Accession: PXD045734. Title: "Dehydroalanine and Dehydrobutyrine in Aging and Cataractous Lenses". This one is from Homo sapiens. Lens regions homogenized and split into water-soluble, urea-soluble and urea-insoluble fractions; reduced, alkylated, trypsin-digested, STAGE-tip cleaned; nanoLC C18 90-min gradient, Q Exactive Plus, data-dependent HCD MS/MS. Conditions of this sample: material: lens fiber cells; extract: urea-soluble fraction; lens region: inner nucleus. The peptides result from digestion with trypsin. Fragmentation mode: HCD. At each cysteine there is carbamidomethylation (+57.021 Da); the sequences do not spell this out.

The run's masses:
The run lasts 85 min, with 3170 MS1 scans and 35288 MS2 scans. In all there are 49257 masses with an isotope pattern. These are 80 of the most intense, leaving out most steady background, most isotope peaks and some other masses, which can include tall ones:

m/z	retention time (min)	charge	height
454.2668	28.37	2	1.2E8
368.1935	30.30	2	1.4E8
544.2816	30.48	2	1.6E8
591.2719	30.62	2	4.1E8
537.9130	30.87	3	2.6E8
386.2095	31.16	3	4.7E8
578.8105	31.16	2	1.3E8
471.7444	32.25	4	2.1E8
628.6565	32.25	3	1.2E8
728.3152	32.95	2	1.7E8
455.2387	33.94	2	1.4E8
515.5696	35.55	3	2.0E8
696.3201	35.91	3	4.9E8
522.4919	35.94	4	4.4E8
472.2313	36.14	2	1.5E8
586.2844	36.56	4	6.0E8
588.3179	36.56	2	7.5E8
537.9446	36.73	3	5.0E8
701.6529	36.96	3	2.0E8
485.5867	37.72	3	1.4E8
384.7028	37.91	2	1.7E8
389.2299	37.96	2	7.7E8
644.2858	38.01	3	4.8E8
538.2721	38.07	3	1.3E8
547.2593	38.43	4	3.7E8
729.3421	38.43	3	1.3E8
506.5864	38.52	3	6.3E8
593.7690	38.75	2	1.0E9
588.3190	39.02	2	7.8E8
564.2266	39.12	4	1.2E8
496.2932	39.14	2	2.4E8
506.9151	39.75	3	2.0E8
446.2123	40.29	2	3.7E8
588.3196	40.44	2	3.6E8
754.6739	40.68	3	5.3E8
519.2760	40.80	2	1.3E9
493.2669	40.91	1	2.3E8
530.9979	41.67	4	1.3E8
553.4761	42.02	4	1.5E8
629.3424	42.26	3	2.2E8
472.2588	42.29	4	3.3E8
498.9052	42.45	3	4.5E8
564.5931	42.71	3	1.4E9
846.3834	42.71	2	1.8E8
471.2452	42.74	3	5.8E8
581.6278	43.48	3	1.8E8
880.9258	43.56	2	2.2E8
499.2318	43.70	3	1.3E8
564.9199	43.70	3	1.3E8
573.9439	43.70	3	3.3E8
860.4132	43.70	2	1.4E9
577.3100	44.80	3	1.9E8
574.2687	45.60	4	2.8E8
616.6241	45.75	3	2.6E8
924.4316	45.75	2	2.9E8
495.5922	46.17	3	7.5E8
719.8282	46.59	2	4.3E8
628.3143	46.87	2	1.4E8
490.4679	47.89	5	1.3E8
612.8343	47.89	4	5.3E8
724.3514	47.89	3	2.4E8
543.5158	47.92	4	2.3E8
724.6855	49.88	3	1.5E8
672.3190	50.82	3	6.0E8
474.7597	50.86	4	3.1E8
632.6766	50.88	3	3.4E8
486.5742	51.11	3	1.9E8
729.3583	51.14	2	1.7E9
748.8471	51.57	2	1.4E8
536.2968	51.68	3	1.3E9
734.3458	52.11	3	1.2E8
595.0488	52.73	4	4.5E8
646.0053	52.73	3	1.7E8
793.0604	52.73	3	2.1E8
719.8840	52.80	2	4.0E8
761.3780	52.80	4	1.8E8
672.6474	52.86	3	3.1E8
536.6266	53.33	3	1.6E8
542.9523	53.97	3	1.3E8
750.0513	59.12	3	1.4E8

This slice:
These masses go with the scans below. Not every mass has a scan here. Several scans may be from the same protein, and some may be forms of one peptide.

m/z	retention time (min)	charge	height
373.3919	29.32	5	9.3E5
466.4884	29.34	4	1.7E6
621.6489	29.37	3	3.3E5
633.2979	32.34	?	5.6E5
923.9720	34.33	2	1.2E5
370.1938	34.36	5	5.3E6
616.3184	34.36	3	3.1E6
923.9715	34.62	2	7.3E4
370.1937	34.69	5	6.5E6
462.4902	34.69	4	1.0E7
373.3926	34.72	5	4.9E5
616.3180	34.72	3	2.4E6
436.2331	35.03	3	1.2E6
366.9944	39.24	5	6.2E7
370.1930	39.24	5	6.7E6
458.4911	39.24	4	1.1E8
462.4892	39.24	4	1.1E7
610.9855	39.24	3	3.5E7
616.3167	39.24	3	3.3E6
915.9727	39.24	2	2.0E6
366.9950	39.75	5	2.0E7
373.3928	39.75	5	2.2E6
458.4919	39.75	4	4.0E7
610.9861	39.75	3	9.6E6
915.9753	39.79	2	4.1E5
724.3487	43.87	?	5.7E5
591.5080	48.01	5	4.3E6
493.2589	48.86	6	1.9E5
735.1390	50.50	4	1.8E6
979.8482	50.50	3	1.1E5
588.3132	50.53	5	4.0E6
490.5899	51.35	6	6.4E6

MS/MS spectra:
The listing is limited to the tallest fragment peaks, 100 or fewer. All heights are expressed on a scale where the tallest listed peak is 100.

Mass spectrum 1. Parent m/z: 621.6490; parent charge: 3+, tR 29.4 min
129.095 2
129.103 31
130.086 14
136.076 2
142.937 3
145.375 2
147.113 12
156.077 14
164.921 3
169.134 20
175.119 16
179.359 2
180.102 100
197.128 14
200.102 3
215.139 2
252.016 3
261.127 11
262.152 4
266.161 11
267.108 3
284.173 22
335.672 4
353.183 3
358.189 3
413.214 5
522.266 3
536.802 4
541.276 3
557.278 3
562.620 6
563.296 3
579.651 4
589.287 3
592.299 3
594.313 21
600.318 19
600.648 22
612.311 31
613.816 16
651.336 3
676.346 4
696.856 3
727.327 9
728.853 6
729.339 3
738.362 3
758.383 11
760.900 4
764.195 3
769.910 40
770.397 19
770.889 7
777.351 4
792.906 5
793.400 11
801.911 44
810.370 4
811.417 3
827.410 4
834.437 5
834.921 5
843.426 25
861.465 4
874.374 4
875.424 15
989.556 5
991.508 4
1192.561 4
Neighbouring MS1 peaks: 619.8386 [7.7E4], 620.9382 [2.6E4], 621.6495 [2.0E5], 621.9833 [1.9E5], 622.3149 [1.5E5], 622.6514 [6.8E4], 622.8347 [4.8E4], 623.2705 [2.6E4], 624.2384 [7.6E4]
Assignment: LM(+15.99)SFRPIKM(+15.99)DAQEHK
Est. probability: 99%
Alternative assignments: none in contention
Annotation: 801.911 = y13++ | 769.910 = y13-CH4SO++ | 129.103 = y1-H2O+ | 612.311 = y5+ | 843.426 = y14-CH4SO++ | 600.648 = prec-CH4SO+++ M+1 | 284.173 = y2+ | 600.318 = prec-CH4SO+++ | 875.424 = y14++ | 197.128 = b2-CH4SO+ | 130.086 = y1-NH3+ | 147.113 = y1+ | 793.400 = y13-NH3++ | 266.161 = y2-H2O+ | 758.383 = y12++ | 261.127 = b2+ | 727.327 = y6+ | 989.556 = b8+ | 413.214 = y3+ | 792.906 = y13-H2O++ | 874.374 = y7+ | 810.370 = y7-CH4SO+ | 861.465 = b7+ | 676.346 = y11-NH3++ | 651.336 = b5+ | 541.276 = y4+

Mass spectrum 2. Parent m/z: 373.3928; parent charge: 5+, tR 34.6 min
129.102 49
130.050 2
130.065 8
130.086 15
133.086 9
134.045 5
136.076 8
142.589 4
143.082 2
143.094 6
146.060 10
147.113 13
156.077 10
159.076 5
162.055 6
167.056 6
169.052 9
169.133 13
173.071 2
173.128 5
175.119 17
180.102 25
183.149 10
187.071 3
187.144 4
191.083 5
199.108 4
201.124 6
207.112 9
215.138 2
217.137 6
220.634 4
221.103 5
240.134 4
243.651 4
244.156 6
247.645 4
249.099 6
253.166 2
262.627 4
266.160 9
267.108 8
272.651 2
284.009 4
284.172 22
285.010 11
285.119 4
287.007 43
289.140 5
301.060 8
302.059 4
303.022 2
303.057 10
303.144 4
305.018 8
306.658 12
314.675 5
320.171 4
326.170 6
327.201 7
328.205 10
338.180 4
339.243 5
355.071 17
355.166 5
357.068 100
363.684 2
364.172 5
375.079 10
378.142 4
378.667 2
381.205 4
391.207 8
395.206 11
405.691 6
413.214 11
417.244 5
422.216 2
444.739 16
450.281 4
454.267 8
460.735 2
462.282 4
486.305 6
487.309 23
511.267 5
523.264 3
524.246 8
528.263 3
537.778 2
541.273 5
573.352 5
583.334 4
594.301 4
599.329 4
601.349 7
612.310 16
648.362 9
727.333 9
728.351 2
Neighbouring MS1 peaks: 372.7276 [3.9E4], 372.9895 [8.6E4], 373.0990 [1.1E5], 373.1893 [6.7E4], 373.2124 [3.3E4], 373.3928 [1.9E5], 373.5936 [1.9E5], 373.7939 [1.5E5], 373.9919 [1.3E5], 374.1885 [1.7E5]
The same neutral mass as scan 1, in a different charge state, but 5 min later. Shared peaks include scan 1's y1+, y2+, y3+, y4+, y5+ and y6+.
Assignment: LM(+15.99)SFRPIKM(+15.99)DAQEHK
Est. probability: 98%
Alternative assignments: none in contention
Annotation: 129.102 = y1-H2O+ | 284.172 = y2+ | 612.310 = y5+ | 130.086 = y1-NH3+ | 147.113 = y1+ | 306.658 = y5++ | 413.214 = y3+ | 395.206 = y3-H2O+ | 727.333 = y6+ | 266.160 = y2-H2O+ | 207.112 = y3++ | 524.246 = y4-NH3+ | 326.170 = b5++ | 364.172 = y6++ | 355.166 = y6-H2O++ | 541.273 = y4+ | 594.301 = y5-H2O+ | 142.589 = y2++ | 262.627 = y4-NH3++ | 523.264 = y4-H2O+

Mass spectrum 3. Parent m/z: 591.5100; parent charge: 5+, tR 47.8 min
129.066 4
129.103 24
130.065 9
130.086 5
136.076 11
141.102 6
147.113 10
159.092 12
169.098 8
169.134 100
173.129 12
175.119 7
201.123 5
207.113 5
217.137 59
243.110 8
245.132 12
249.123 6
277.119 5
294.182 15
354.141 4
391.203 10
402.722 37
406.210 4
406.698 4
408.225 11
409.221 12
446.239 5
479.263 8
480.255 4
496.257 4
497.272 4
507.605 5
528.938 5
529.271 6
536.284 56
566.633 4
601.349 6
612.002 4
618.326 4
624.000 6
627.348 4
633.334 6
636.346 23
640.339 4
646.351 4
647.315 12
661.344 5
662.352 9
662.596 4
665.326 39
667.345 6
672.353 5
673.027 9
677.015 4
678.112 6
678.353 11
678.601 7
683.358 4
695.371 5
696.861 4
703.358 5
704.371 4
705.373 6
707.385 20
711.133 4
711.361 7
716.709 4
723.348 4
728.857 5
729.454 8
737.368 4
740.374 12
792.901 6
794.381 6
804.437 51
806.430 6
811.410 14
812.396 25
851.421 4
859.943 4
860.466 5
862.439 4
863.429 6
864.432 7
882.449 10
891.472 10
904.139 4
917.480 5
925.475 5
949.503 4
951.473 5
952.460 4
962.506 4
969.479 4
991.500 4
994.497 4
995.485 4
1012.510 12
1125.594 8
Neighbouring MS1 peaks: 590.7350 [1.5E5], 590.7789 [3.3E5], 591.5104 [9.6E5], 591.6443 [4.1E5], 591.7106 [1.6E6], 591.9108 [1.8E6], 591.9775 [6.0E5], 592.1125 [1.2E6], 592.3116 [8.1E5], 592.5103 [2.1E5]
Assignment: LMSFRPIKM(+15.99)DAQEHKISLFEGANFK
Est. probability: 95%
Alternative assignments: none in contention
Annotation: 217.137 = a2+ | 536.284 = y5+ | 665.326 = y6+ | 812.396 = y7+ | 129.103 = y1-H2O+ | 294.182 = y2+ | 1012.510 = y9+ | 245.132 = b2+ | 647.315 = y6-H2O+ | 408.225 = y3+ | 147.113 = y1+ | 479.263 = y4+ | 1125.594 = y10+ | 243.110 = int. GAN | 794.381 = y7-H2O+ | 130.086 = y1-NH3+ | 925.475 = y8+ | 962.506 = b16-H2O++ | 859.943 = y15++ | 994.497 = y9-H2O+ | 627.348 = y11++ | 677.015 = b17+++ | 995.485 = y9-NH3+ | 406.698 = y7++

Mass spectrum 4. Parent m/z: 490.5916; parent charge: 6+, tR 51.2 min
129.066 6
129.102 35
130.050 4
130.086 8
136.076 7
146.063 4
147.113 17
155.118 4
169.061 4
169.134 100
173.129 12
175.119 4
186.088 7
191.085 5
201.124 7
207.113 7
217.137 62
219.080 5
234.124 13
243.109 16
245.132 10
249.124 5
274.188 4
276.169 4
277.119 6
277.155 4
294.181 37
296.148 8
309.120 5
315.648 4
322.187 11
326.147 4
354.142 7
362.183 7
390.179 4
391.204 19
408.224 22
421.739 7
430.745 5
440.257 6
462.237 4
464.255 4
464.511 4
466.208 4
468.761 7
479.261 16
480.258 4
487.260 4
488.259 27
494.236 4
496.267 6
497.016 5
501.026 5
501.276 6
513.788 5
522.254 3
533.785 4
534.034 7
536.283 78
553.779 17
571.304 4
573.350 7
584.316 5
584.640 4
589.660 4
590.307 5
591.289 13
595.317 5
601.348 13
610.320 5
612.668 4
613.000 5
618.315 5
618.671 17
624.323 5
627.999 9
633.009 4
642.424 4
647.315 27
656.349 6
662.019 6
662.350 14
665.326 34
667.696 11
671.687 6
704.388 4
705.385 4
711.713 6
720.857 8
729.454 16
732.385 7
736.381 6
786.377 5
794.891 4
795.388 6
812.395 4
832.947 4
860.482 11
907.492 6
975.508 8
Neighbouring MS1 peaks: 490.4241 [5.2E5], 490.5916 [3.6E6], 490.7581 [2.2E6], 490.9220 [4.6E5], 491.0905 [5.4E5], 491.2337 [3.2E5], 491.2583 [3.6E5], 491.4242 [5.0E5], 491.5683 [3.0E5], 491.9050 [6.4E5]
Assignment: LMSFRPIKMDAQEHKISLFEGANFK via the M+1 peak
Est. probability: 70%
Alternative assignments: LMSFRPIKMDAQ(+0.98)EHKISLFEGANFK (confidence 30%)
The extra dalton could be deamidation or an isotope peak.
Annotation (best match): 536.283 = y5+ | 217.137 = a2+ | 294.181 = y2+ | 129.102 = y1-H2O+ | 665.326 = y6+ | 488.259 = int. SFRP | 647.315 = y6-H2O+ | 408.224 = y3+ | 147.113 = y1+ | 479.261 = y4+ | 243.109 = int. GAN | 245.132 = b2+ | 130.086 = y1-NH3+ | 732.385 = b6+ | 656.349 = int. PIKMDA | 671.687 = b17+++ | 610.320 = b10++ | 812.395 = y7+ | 276.169 = y2-H2O+ | 462.237 = y4-NH3+ | 705.385 = a6+ M+1 | 704.388 = a6+ | 277.155 = y2-NH3+ | 390.179 = int. GANF | 466.208 = int. AQEH | 464.255 = y12+++

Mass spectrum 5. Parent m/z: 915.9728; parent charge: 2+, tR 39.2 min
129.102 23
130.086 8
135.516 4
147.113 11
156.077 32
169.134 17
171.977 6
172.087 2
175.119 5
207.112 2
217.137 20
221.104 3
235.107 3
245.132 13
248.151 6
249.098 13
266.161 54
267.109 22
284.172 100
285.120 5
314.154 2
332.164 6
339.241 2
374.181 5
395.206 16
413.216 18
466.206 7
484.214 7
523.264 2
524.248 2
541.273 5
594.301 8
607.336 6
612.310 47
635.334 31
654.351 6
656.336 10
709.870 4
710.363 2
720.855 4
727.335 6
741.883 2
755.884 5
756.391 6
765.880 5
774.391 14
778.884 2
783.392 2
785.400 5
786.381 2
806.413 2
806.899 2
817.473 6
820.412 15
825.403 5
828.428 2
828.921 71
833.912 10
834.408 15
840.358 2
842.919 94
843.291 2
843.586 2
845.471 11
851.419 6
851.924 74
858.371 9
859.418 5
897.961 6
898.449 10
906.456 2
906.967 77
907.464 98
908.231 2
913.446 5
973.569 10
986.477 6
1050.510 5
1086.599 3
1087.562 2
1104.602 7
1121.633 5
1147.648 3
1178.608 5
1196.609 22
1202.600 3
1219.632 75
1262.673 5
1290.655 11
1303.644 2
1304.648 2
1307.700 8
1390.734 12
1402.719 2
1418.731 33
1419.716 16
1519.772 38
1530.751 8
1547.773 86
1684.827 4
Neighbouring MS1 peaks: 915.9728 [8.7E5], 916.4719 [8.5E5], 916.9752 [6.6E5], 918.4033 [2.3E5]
Against scan 1, the neutral mass is about 31.99 Da lighter. Shared peaks include scan 1's y1+, y2+, y3+, y4+, y5+ and y6+.
Assignment: LMSFRPIKMDAQEHK
Est. probability: 99%
Alternative assignments: none in contention
Annotation: 284.172 = y2+ | 907.464 = prec-NH3++ | 842.919 = b14++ | 1547.773 = b13+ | 906.967 = prec-H2O++ | 1219.632 = b10+ | 266.161 = y2-H2O+ | 612.310 = y5+ | 1519.772 = a13+ | 1418.731 = b12+ | 635.334 = b5+ | 129.102 = y1-H2O+ | 267.109 = int. EH | 1196.609 = y10+ | 217.137 = a2+ | 413.216 = y3+ | 395.206 = y3-H2O+ | 834.408 = b14-NH3++ | 774.391 = b13++ | 245.132 = b2+ | 249.098 = int. EH-H2O | 1390.734 = a12+ | 147.113 = y1+ | 845.471 = b7+ | 833.912 = b14-H2O++ | 973.569 = b8+ | 858.371 = y7+ | 1530.751 = b13-NH3+ | 594.301 = y5-H2O+ | 130.086 = y1-NH3+ | 1104.602 = b9+ | 466.206 = int. AQEH | 332.164 = b3+ | 607.336 = a5+ | 986.477 = y8+ | 817.473 = a7+ | 727.335 = y6+ | 541.273 = y4+ | 785.400 = y13-NH3++ | 1178.608 = y10-H2O+ | 765.880 = b13-NH3++ | 709.870 = b12++ | 1684.827 = b14+ | 1086.599 = b9-H2O+ | 1202.600 = b10-NH3+ | 235.107 = int. SF | 523.264 = y4-H2O+ | 741.883 = y12-NH3++ | 524.248 = y4-NH3+ | 207.112 = int. SF-CO | 314.154 = b3-H2O+ | 339.241 = int. PIK | 840.358 = y7-H2O+

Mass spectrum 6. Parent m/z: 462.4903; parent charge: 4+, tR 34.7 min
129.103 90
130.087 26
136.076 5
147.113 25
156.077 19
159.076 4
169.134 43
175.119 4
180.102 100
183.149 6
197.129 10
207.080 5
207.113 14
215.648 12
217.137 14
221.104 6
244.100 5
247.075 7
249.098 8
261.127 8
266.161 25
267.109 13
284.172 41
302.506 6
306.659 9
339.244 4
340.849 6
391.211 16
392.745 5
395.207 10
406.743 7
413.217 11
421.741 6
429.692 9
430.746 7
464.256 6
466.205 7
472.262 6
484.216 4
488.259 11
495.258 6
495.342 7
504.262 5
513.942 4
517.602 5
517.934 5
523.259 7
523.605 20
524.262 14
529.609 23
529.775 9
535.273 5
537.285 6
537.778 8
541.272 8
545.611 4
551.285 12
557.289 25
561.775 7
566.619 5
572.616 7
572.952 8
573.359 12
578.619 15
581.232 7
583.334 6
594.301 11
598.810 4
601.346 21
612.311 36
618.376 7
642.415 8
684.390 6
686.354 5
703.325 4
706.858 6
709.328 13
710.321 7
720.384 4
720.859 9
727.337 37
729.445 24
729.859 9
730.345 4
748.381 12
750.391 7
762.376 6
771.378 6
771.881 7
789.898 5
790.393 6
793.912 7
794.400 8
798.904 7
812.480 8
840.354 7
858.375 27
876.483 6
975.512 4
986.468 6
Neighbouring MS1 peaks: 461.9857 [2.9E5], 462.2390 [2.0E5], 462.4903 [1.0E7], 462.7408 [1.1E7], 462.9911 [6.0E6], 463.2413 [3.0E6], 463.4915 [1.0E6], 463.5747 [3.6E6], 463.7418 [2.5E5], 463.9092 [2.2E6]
Relative to scan 1, the neutral mass is about 15.99 Da lighter. Recurring here: scan 1's b2+, y1+, y2+, y3+, y4+, y5+ and y6+. Moved by the same mass, divided by the ion's charge: that scan's y7+ to 858.375, y12++ to 750.391, y13++ to 793.912.
Assignment: LM(+15.99)SFRPIKMDAQEHK
Est. probability: 99%
Alternative assignments: none in contention
Annotation: 129.103 = y1-H2O+ | 284.172 = y2+ | 727.337 = y6+ | 612.311 = y5+ | 858.375 = y7+ | 130.087 = y1-NH3+ | 147.113 = y1+ | 266.161 = y2-H2O+ | 529.609 = y13+++ | 391.211 = int. SFR | 578.619 = y14+++ | 207.113 = y3++ | 709.328 = y6-H2O+ | 748.381 = b6+ | 413.217 = y3+ | 594.301 = y5-H2O+ | 488.259 = int. SFRP | 395.207 = y3-H2O+ | 197.129 = b2-CH4SO+ | 306.659 = y5++ | 429.692 = y7++ | 541.272 = y4+ | 261.127 = b2+ | 750.391 = y12++ | 466.205 = int. AQEH | 793.912 = y13++ | 495.342 = int. RPIK | 710.321 = y6-NH3+ | 523.259 = y4-H2O+ | 986.468 = y8+ | 720.384 = a6+ | 598.810 = y10++

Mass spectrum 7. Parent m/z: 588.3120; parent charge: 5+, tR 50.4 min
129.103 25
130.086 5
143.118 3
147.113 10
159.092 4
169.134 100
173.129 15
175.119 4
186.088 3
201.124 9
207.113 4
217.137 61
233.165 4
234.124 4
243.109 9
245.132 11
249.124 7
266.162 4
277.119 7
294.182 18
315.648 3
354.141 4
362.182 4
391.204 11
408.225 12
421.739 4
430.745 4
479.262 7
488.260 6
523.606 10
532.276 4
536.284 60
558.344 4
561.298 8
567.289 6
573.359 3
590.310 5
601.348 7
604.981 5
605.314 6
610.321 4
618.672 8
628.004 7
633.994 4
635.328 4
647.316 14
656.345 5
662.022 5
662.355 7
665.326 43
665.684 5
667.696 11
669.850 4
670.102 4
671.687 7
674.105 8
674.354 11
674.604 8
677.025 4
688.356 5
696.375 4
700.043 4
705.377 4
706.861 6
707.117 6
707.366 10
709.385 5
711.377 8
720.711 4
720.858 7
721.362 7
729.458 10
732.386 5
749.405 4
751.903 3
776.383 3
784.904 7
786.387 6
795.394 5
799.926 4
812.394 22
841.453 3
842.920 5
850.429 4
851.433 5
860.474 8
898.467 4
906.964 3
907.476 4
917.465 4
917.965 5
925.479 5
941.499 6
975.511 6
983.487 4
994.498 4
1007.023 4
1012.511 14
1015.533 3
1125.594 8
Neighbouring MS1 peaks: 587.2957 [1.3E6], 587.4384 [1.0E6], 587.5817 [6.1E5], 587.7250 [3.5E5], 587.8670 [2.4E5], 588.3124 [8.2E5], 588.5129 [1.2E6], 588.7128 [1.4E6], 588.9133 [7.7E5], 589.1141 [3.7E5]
Compared with scan 3, the neutral mass is about 15.99 Da lighter. Shared peaks include scan 3's y3+, y4+, y5+, y6+, y7+, y8+, y9+ and y10+. Shifted by that mass, divided by the ion's charge: scan 3's b17+++ to 671.687.
Assignment: LMSFRPIKMDAQEHKISLFEGANFK
Est. probability: 98%
Alternative assignments: none in contention
Annotation: 217.137 = a2+ | 536.284 = y5+ | 665.326 = y6+ | 129.103 = y1-H2O+ | 812.394 = y7+ | 294.182 = y2+ | 173.129 = int. IS-CO | 1012.511 = y9+ | 647.316 = y6-H2O+ | 408.225 = y3+ | 245.132 = b2+ | 147.113 = y1+ | 201.124 = int. IS | 243.109 = int. GAN | 1125.594 = y10+ | 249.124 = int. FE-CO | 479.262 = y4+ | 277.119 = int. FE | 671.687 = b17+++ | 605.314 = b15+++ M+1 | 488.260 = int. SFRP | 130.086 = y1-NH3+ | 851.433 = y15-NH3++ | 709.385 = b18+++ | 656.345 = int. PIKMDA | 604.981 = b15+++ | 917.965 = y16++ M+1 | 732.386 = b6+ | 842.920 = b14++ | 925.479 = y8+ | 907.476 = y8-H2O+ | 898.467 = y23+++ | 635.328 = b5+ | 610.321 = b10++ | 994.498 = y9-H2O+ | 917.465 = y16++ | 1007.023 = b17++ | 266.162 = int. HK | 906.964 = b15++ | 186.088 = int. AN

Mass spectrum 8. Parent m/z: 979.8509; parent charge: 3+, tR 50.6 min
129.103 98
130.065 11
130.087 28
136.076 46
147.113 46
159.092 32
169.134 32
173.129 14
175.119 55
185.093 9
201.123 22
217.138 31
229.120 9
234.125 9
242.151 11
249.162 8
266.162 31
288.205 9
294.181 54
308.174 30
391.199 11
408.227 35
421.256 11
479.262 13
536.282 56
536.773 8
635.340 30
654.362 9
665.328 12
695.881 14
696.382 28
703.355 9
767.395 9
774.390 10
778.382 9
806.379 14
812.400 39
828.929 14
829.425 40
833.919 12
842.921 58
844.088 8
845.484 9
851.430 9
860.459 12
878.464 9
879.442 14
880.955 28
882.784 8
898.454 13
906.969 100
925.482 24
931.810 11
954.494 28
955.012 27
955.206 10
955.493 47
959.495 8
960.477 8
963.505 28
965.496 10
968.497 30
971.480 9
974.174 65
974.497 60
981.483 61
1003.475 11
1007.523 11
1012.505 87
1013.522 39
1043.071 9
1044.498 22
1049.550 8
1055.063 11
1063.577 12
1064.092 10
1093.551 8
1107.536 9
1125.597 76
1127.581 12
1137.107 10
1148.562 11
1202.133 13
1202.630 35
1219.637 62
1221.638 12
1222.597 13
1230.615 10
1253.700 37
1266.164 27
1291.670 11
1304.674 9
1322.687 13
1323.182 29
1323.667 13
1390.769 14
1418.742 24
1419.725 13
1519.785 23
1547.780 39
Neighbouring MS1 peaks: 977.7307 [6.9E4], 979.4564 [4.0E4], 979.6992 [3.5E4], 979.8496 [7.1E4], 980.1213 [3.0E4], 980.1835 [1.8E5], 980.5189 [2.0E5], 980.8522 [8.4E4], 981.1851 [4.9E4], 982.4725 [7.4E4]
Same neutral mass as scan 7, at another charge and at about the same time. Shared peaks include that scan's y3+, y4+, y5+, y6+, y7+, y8+, y9+ and y10+.
Assignment: LMSFRPIKMDAQEHKISLFEGANFK
Est. probability: 98%
Alternative assignments: none in contention
Annotation: 906.969 = b15++ | 129.103 = y1-H2O+ | 1012.505 = y9+ | 1125.597 = y10+ | 974.174 = prec-NH3+++ | 1219.637 = b10+ | 842.921 = b14++ | 536.282 = y5+ | 294.181 = y2+ | 147.113 = y1+ | 1547.780 = b13+ | 812.400 = y7+ | 1253.700 = y11+ | 408.227 = y3+ | 1202.630 = b10-NH3+ | 217.138 = a2+ | 266.162 = int. HK | 635.340 = b5+ | 1323.182 = b23++ M+1 | 963.505 = b16++ | 130.087 = y1-NH3+ | 954.494 = b16-H2O++ | 955.012 = b16-NH3++ | 925.482 = y8+ | 1418.742 = b12+ | 1519.785 = y13+ | 201.123 = int. IS | 1390.769 = y12+ | 173.129 = int. IS-CO | 695.881 = y12++ | 1322.687 = b23++ | 898.454 = b15-NH3++ | 479.262 = y4+ | 1063.577 = b18++ | 833.919 = b14-H2O++ | 1221.638 = b21-NH3++ | 665.328 = y6+ | 1055.063 = b18-NH3++ | 391.199 = y3-NH3+ | 1137.107 = b19++ | 774.390 = b13++ | 851.430 = y15-NH3++ | 845.484 = b7+

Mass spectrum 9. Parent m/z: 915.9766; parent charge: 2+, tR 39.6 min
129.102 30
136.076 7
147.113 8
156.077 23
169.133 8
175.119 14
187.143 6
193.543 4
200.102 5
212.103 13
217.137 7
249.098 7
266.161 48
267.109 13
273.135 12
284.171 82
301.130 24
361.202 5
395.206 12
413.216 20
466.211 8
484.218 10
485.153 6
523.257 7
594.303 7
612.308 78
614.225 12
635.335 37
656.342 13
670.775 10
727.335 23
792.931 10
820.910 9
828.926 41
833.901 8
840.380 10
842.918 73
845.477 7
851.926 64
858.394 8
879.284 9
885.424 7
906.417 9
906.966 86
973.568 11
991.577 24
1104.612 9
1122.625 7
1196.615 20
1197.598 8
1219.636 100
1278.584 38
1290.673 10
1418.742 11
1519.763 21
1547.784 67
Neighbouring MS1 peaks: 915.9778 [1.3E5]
The same precursor as scan 5 and at about the same time. The peaks in common include scan 5's b13+, b14++, y1+, y2+, y3+, y5+, y6+ and y10+.
Assignment: LMSFRPIKMDAQEHK
Est. probability: 99%
Alternative assignments: none in contention
Annotation: 1219.636 = b10+ | 906.966 = prec-H2O++ | 284.171 = y2+ | 612.308 = y5+ | 842.918 = b14++ | 1547.784 = b13+ | 266.161 = y2-H2O+ | 635.335 = b5+ | 129.102 = y1-H2O+ | 727.335 = y6+ | 413.216 = y3+ | 1196.615 = y10+ | 267.109 = int. EH | 656.342 = int. PIKMDA | 395.206 = y3-H2O+ | 1418.742 = b12+ | 973.568 = b8+ | 840.380 = y7-H2O+ | 1290.673 = b11+ | 1104.612 = b9+ | 147.113 = y1+ | 833.901 = b14-H2O++ | 858.394 = y7+ | 594.303 = y5-H2O+ | 217.137 = a2+ | 845.477 = b7+ | 523.257 = y4-H2O+ | 249.098 = int. EH-H2O | 200.102 = int. AQ

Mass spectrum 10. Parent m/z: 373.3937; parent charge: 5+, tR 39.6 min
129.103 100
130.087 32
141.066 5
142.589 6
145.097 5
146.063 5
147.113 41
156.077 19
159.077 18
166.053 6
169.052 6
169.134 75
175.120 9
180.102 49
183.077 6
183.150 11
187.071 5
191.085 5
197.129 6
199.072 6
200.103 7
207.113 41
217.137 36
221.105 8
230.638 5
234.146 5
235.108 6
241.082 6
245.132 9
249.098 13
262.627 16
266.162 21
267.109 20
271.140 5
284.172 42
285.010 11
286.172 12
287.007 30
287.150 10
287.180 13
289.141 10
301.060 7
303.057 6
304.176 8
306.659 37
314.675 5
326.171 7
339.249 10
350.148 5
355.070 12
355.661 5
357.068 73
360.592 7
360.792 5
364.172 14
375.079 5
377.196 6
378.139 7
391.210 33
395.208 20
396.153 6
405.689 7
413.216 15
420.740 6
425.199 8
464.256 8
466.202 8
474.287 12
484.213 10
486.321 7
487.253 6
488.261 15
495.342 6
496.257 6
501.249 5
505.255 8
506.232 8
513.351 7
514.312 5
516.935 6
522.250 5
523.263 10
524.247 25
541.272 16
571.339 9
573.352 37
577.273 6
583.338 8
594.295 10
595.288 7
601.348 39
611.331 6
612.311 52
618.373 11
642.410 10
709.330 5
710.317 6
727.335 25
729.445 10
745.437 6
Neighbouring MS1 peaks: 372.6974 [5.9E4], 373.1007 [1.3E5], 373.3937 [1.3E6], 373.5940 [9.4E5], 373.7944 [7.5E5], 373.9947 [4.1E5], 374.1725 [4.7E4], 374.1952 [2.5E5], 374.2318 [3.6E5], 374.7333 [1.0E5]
Same precursor as scan 2, but 5 min later. The peaks in common include that scan's y2++, y3+, y3++, y4+, y5+, y5++, y6+ and y6++.
Assignment: LM(+15.99)SFRPIKM(+15.99)DAQEHK
Est. probability: 95%
Alternative assignments: none in contention
Annotation: 129.103 = y1-H2O+ | 612.311 = y5+ | 284.172 = y2+ | 207.113 = y3++ | 147.113 = y1+ | 306.659 = y5++ | 391.210 = int. SFR | 130.087 = y1-NH3+ | 727.335 = y6+ | 524.247 = y4-NH3+ | 266.162 = y2-H2O+ | 395.208 = y3-H2O+ | 262.627 = y4-NH3++ | 541.272 = y4+ | 488.261 = int. SFRP | 413.216 = y3+ | 364.172 = y6++ | 594.295 = y5-H2O+ | 523.263 = y4-H2O+ | 466.202 = int. AQEH | 326.171 = b5++ | 595.288 = y5-NH3+ | 360.592 = prec-CH4SO^5 | 495.342 = int. RPIK | 197.129 = b2-CH4SO+ | 142.589 = y2++ | 710.317 = y6-NH3+ | 355.661 = y6-NH3++ | 360.792 = prec-CH4SO^5 M+1 | 514.312 = int. FRPI | 709.330 = y6-H2O+ | 271.140 = y4++

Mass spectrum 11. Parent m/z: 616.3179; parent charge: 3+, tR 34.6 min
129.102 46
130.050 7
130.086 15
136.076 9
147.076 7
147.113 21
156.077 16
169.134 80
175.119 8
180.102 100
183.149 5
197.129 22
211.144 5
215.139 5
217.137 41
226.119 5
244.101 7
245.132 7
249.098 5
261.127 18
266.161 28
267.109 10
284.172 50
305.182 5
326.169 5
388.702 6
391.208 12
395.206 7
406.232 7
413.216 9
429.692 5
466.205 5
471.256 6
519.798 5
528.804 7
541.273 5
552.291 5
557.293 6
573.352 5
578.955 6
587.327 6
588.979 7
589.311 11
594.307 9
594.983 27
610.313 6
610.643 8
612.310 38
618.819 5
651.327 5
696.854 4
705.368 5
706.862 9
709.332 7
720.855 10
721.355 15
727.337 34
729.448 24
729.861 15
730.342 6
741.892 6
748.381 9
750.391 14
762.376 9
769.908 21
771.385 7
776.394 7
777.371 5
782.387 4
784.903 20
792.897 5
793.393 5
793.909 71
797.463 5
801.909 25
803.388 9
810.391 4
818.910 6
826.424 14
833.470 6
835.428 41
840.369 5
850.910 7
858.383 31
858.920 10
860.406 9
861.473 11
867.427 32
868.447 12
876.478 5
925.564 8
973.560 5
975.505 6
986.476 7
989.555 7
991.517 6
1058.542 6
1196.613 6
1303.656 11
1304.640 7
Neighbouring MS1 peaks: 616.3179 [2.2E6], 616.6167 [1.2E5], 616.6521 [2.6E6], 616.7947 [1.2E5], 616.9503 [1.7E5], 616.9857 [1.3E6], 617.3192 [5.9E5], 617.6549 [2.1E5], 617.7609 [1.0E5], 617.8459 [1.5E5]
The same neutral mass as scan 6, at another charge and at about the same time. Recurring here: scan 6's y4+, y5+, y6+, y7+, y7++, y8+, y12++ and y13++.
Assignment: LM(+15.99)SFRPIKMDAQEHK
Est. probability: 99%
Alternative assignments: none in contention
Annotation: 793.909 = y13++ | 284.172 = y2+ | 129.102 = y1-H2O+ | 835.428 = y14-CH4SO++ | 612.310 = y5+ | 727.337 = y6+ | 867.427 = y14++ | 858.383 = y7+ | 266.161 = y2-H2O+ | 594.983 = prec-CH4SO+++ | 197.129 = b2-CH4SO+ | 147.113 = y1+ | 784.903 = y13-H2O++ | 261.127 = b2+ | 130.086 = y1-NH3+ | 750.391 = y12++ | 391.208 = int. SFR | 861.473 = b7+ | 858.920 = y14-NH3++ | 413.216 = y3+ | 594.307 = y5-H2O+ | 748.381 = b6+ | 610.643 = prec-NH3+++ | 925.564 = b8-CH4SO+ | 986.476 = y8+ | 709.332 = y6-H2O+ | 850.910 = b14++ | 395.206 = y3-H2O+ | 989.555 = b8+ | 610.313 = prec-H2O+++ | 833.470 = a7+ | 1196.613 = y10+ | 587.327 = b5-CH4SO+ | 429.692 = y7++ | 541.273 = y4+ | 651.327 = b5+ | 552.291 = b9-NH3++ | 797.463 = b7-CH4SO+ | 326.169 = b5++ | 840.369 = y7-H2O+ | 466.205 = int. AQEH | 782.387 = b13++

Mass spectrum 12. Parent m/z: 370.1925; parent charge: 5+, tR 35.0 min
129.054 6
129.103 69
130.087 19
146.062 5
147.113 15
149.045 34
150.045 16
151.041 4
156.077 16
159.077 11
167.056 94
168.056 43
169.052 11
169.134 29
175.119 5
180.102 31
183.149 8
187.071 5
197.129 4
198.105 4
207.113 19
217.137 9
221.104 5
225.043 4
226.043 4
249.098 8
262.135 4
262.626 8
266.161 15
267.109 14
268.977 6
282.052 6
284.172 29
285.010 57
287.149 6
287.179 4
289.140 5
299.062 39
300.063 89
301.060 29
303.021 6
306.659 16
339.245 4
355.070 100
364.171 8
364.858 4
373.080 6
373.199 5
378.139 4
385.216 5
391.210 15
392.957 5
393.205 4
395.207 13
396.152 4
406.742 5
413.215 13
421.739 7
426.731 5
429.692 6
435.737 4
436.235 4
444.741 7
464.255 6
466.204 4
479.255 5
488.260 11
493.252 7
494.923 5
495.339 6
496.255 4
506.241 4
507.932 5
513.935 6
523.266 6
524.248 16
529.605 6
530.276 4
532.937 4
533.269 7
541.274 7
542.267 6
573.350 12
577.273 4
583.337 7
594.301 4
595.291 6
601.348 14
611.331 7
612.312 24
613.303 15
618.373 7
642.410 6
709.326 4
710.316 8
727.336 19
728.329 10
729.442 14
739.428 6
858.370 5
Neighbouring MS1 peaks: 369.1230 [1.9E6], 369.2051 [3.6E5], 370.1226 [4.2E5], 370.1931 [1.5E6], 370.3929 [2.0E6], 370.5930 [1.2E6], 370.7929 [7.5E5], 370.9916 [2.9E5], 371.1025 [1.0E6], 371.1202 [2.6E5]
Same neutral mass as scan 11, in a different charge state and at about the same time. Shared peaks include scan 11's y1+, y2+, y3+, y4+, y5+, y6+ and y7++.
Assignment: LM(+15.99)SFRPIKMDAQEHK
Est. probability: 95%
Alternative assignments: none in contention
Annotation: 129.103 = y1-H2O+ | 284.172 = y2+ | 612.312 = y5+ | 207.113 = y3++ | 130.087 = y1-NH3+ | 727.336 = y6+ | 524.248 = y4-NH3+ | 306.659 = y5++ | 147.113 = y1+ | 266.161 = y2-H2O+ | 413.215 = y3+ | 395.207 = y3-H2O+ | 262.626 = y4-NH3++ | 364.171 = y6++ | 710.316 = y6-NH3+ | 541.274 = y4+ | 523.266 = y4-H2O+ | 529.605 = y13+++ | 429.692 = y7++ | 197.129 = b2-CH4SO+ | 262.135 = y4-H2O++ | 709.326 = y6-H2O+ | 198.105 = y3-H2O++ | 594.301 = y5-H2O+

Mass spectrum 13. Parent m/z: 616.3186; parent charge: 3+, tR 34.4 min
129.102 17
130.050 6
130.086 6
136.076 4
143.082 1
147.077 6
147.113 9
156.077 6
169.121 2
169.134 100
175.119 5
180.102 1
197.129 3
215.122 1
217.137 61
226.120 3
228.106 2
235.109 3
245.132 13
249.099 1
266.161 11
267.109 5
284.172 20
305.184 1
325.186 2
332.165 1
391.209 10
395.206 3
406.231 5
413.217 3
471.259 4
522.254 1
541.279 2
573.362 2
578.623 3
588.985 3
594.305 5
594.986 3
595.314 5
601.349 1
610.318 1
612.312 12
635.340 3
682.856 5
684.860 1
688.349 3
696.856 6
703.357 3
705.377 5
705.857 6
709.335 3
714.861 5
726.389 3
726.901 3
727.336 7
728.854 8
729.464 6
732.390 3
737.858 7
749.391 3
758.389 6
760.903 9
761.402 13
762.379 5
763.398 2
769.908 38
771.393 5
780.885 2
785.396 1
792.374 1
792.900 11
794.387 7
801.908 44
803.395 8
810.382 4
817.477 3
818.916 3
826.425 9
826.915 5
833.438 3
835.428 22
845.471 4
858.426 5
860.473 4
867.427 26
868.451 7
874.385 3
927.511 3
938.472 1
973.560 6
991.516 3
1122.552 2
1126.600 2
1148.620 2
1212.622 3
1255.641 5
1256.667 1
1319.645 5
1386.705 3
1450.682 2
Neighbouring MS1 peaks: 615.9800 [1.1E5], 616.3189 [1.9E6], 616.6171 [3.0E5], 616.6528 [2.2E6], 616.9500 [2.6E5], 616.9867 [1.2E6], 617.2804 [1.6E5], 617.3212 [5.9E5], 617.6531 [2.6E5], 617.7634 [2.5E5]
The same neutral mass as scan 6, at another charge and at about the same time. A modification may sit on another residue here, which would move the fragments between the two sites. Shared peaks include scan 6's y1+, y2+, y3+, y4+, y5+, y6+ and y14+++.
Assignment: LMSFRPIKM(+15.99)DAQEHK
Est. probability: 99%
Alternative assignments: none in contention
Annotation: 217.137 = a2+ | 801.908 = y13++ | 769.908 = y13-CH4SO++ | 867.427 = y14++ | 835.428 = y14-CH4SO++ | 284.172 = y2+ | 129.102 = y1-H2O+ | 245.132 = b2+ | 612.312 = y5+ | 792.900 = y13-H2O++ | 266.161 = y2-H2O+ | 391.209 = int. SFR | 147.113 = y1+ | 727.336 = y6+ | 130.086 = y1-NH3+ | 973.560 = b8+ | 758.389 = y12++ | 858.426 = y14-H2O++ | 594.305 = y5-H2O+ | 845.471 = b7+ | 413.217 = y3+ | 732.390 = b6+ | 874.385 = y7+ | 709.335 = y6-H2O+ | 749.391 = y12-H2O++ | 395.206 = y3-H2O+ | 635.340 = b5+ | 1212.622 = y10+ | 817.477 = a7+ | 726.389 = y12-CH4SO++ | 594.986 = prec-CH4SO+++ | 578.623 = y14+++ | 541.279 = y4+ | 332.165 = b3+ | 522.254 = int. MSFR | 610.318 = prec-H2O+++ | 684.860 = y11++ | 938.472 = y8-CH4SO+

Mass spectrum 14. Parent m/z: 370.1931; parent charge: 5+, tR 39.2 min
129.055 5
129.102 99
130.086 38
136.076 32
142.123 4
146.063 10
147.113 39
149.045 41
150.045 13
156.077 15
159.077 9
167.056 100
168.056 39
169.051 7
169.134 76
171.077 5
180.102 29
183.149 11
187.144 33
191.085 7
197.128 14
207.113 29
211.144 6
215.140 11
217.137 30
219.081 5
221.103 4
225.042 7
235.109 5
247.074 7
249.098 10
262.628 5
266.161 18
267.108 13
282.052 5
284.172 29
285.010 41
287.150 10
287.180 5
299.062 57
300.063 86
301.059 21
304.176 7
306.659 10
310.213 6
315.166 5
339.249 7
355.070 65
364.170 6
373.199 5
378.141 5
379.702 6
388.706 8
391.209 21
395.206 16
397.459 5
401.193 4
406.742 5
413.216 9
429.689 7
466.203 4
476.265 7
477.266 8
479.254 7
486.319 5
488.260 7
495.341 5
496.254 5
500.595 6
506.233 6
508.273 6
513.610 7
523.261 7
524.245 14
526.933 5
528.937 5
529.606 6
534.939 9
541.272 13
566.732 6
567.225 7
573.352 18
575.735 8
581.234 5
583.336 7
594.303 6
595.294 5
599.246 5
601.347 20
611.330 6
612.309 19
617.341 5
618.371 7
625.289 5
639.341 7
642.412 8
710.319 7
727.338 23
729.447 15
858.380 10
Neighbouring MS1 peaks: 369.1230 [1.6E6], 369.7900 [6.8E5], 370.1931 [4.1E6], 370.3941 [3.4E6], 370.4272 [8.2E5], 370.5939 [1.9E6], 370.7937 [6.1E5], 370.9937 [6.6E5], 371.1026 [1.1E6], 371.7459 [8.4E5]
Same neutral mass as scan 11, in a different charge state, but 5 min later. Recurring here: that scan's y1+, y2+, y3+, y4+, y5+, y6+, y7+ and y7++.
Assignment: LM(+15.99)SFRPIKMDAQEHK
Est. probability: 85%
Alternative assignments: LMSFRPIKM(+15.99)DAQEHK (confidence 10%)
These differ only in where the modification sits.
Annotation (best match): 129.102 = y1-H2O+ | 147.113 = y1+ | 130.086 = y1-NH3+ | 207.113 = y3++ | 284.172 = y2+ | 727.338 = y6+ | 612.309 = y5+ | 266.161 = y2-H2O+ | 395.206 = y3-H2O+ | 524.245 = y4-NH3+ | 197.128 = b2-CH4SO+ | 541.272 = y4+ | 306.659 = y5++ | 858.380 = y7+ | 413.216 = y3+ | 710.319 = y6-NH3+ | 429.689 = y7++ | 523.261 = y4-H2O+ | 364.170 = y6++ | 594.303 = y5-H2O+ | 500.595 = y12+++ | 529.606 = y13+++ | 262.628 = y4-NH3++ | 595.294 = y5-NH3+

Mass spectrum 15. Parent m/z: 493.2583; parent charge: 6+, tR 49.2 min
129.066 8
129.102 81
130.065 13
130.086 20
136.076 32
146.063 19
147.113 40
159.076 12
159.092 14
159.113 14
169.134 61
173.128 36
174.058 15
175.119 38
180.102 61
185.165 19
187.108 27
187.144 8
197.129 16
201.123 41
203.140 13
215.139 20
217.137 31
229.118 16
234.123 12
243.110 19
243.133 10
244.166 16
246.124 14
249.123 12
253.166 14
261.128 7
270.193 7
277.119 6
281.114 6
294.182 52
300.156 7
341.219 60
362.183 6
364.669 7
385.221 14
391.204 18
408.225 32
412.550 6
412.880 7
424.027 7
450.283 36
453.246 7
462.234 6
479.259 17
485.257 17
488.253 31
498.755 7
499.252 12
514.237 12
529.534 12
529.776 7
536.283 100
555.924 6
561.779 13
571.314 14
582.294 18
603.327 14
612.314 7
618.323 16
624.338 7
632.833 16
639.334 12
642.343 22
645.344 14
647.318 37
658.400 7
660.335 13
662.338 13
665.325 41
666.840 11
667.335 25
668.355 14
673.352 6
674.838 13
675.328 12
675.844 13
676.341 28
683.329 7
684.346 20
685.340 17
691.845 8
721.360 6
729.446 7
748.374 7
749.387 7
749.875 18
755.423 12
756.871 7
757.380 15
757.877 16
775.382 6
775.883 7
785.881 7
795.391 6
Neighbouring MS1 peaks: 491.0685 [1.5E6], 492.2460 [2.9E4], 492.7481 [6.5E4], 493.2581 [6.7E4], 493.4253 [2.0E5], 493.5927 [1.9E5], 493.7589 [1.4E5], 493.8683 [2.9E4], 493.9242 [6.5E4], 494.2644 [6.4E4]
Assignment: LM(+15.99)SFRPIKMDAQEHKISLFEGANFK via the M+1 peak
Est. probability: 70%
Alternative assignments: LMSFRPIKM(+15.99)DAQEHKISLFEGANFK via the M+1 peak (confidence 10%); LM(+15.99)SFRPIKMDAQ(+0.98)EHKISLFEGANFK (confidence 5%)
Annotation (best match): 536.283 = y5+ | 129.102 = y1-H2O+ | 294.182 = y2+ | 665.325 = y6+ | 147.113 = y1+ | 647.318 = y6-H2O+ | 408.225 = y3+ | 488.253 = int. IKMD | 130.086 = y1-NH3+ | 243.110 = int. GAN | 479.259 = y4+ | 618.323 = b10++ | 197.129 = b2-CH4SO+ | 748.374 = b6+ | 261.128 = b2+ | 412.880 = b10+++ M+1 | 462.234 = y4-NH3+ | 412.550 = b10+++

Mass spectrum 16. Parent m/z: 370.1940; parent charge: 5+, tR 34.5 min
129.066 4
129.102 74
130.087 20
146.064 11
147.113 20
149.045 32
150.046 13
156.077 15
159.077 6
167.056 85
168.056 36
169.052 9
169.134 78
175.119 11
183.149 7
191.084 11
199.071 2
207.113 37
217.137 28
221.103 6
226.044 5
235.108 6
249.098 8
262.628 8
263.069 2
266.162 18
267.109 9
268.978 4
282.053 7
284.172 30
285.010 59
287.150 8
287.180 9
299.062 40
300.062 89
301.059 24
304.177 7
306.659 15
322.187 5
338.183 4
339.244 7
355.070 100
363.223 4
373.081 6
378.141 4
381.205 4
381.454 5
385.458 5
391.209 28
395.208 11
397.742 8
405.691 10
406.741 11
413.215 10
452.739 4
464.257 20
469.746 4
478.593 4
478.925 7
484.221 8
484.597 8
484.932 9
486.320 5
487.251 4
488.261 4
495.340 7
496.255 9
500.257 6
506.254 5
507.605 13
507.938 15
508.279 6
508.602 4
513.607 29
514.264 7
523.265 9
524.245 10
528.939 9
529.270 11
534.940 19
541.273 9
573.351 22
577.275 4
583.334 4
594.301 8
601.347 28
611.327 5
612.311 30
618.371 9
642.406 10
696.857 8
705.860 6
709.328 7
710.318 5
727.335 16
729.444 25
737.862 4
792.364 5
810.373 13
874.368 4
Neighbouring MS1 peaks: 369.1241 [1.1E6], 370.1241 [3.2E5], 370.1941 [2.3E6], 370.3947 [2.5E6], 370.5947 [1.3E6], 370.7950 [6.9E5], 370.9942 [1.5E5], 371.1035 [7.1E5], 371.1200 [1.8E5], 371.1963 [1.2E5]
Same neutral mass as scan 13, in a different charge state and at about the same time. Shared peaks include that scan's y1+, y2+, y3+, y4+, y5+, y6+ and y7+.
Assignment: LMSFRPIKM(+15.99)DAQEHK
Est. probability: 90%
Alternative assignments: LM(+15.99)SFRPIKMDAQEHK (confidence 5%)
These differ only in where the modification sits.
Annotation (best match): 129.102 = y1-H2O+ | 207.113 = y3++ | 284.172 = y2+ | 612.311 = y5+ | 217.137 = a2+ | 147.113 = y1+ | 130.087 = y1-NH3+ | 534.940 = y13+++ | 266.162 = y2-H2O+ | 727.335 = y6+ | 306.659 = y5++ | 810.373 = y7-CH4SO+ | 395.208 = y3-H2O+ | 413.215 = y3+ | 524.245 = y4-NH3+ | 541.273 = y4+ | 523.265 = y4-H2O+ | 262.628 = y4-NH3++ | 594.301 = y5-H2O+ | 709.328 = y6-H2O+ | 710.318 = y6-NH3+ | 874.368 = y7+

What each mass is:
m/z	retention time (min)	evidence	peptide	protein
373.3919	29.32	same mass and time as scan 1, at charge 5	LM(+15.99)SFRPIKM(+15.99)DAQEHK	CRYBB1
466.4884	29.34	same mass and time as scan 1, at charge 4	LM(+15.99)SFRPIKM(+15.99)DAQEHK	CRYBB1
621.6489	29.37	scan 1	LM(+15.99)SFRPIKM(+15.99)DAQEHK	CRYBB1
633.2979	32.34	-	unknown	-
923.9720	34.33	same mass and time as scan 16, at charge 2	LMSFRPIKM(+15.99)DAQEHK (site uncertain)	CRYBB1
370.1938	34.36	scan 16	LMSFRPIKM(+15.99)DAQEHK (site uncertain)	CRYBB1
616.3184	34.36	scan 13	LMSFRPIKM(+15.99)DAQEHK	CRYBB1
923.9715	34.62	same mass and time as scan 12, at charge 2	LM(+15.99)SFRPIKMDAQEHK	CRYBB1
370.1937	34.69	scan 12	LM(+15.99)SFRPIKMDAQEHK	CRYBB1
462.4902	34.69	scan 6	LM(+15.99)SFRPIKMDAQEHK	CRYBB1
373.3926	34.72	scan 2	LM(+15.99)SFRPIKM(+15.99)DAQEHK	CRYBB1
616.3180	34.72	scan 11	LM(+15.99)SFRPIKMDAQEHK	CRYBB1
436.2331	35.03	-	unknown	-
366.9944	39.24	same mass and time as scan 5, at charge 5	LMSFRPIKMDAQEHK	CRYBB1
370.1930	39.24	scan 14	LM(+15.99)SFRPIKMDAQEHK (site uncertain)	CRYBB1
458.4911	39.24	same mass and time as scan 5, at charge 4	LMSFRPIKMDAQEHK	CRYBB1
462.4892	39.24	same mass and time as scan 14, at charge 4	LM(+15.99)SFRPIKMDAQEHK (site uncertain)	CRYBB1
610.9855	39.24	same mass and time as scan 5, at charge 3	LMSFRPIKMDAQEHK	CRYBB1
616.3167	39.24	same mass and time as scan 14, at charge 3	LM(+15.99)SFRPIKMDAQEHK (site uncertain)	CRYBB1
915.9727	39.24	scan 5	LMSFRPIKMDAQEHK	CRYBB1
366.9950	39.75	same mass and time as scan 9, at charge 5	LMSFRPIKMDAQEHK	CRYBB1
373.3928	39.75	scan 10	LM(+15.99)SFRPIKM(+15.99)DAQEHK	CRYBB1
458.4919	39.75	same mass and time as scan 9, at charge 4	LMSFRPIKMDAQEHK	CRYBB1
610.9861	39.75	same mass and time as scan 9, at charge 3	LMSFRPIKMDAQEHK	CRYBB1
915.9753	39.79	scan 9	LMSFRPIKMDAQEHK	CRYBB1
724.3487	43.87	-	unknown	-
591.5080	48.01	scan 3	LMSFRPIKM(+15.99)DAQEHKISLFEGANFK	CRYBB1
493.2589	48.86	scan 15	LM(+15.99)SFRPIKMDAQEHKISLFEGANFK via the M+1 peak (modification uncertain)	CRYBB1
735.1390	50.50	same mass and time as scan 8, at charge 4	LMSFRPIKMDAQEHKISLFEGANFK	CRYBB1
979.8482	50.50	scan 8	LMSFRPIKMDAQEHKISLFEGANFK	CRYBB1
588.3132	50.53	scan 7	LMSFRPIKMDAQEHKISLFEGANFK	CRYBB1
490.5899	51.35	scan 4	LMSFRPIKMDAQEHKISLFEGANFK via the M+1 peak (uncertain)	CRYBB1

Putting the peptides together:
- Scans 1, 2, 3, 4, 5, 6, 7, 8, 9, 10, 11, 12, 13, 14, 15 and 16: 2 peptides of Beta-crystallin B1 (CRYBB1, P53674). These scans cover residues 136-160 of its 252 residues.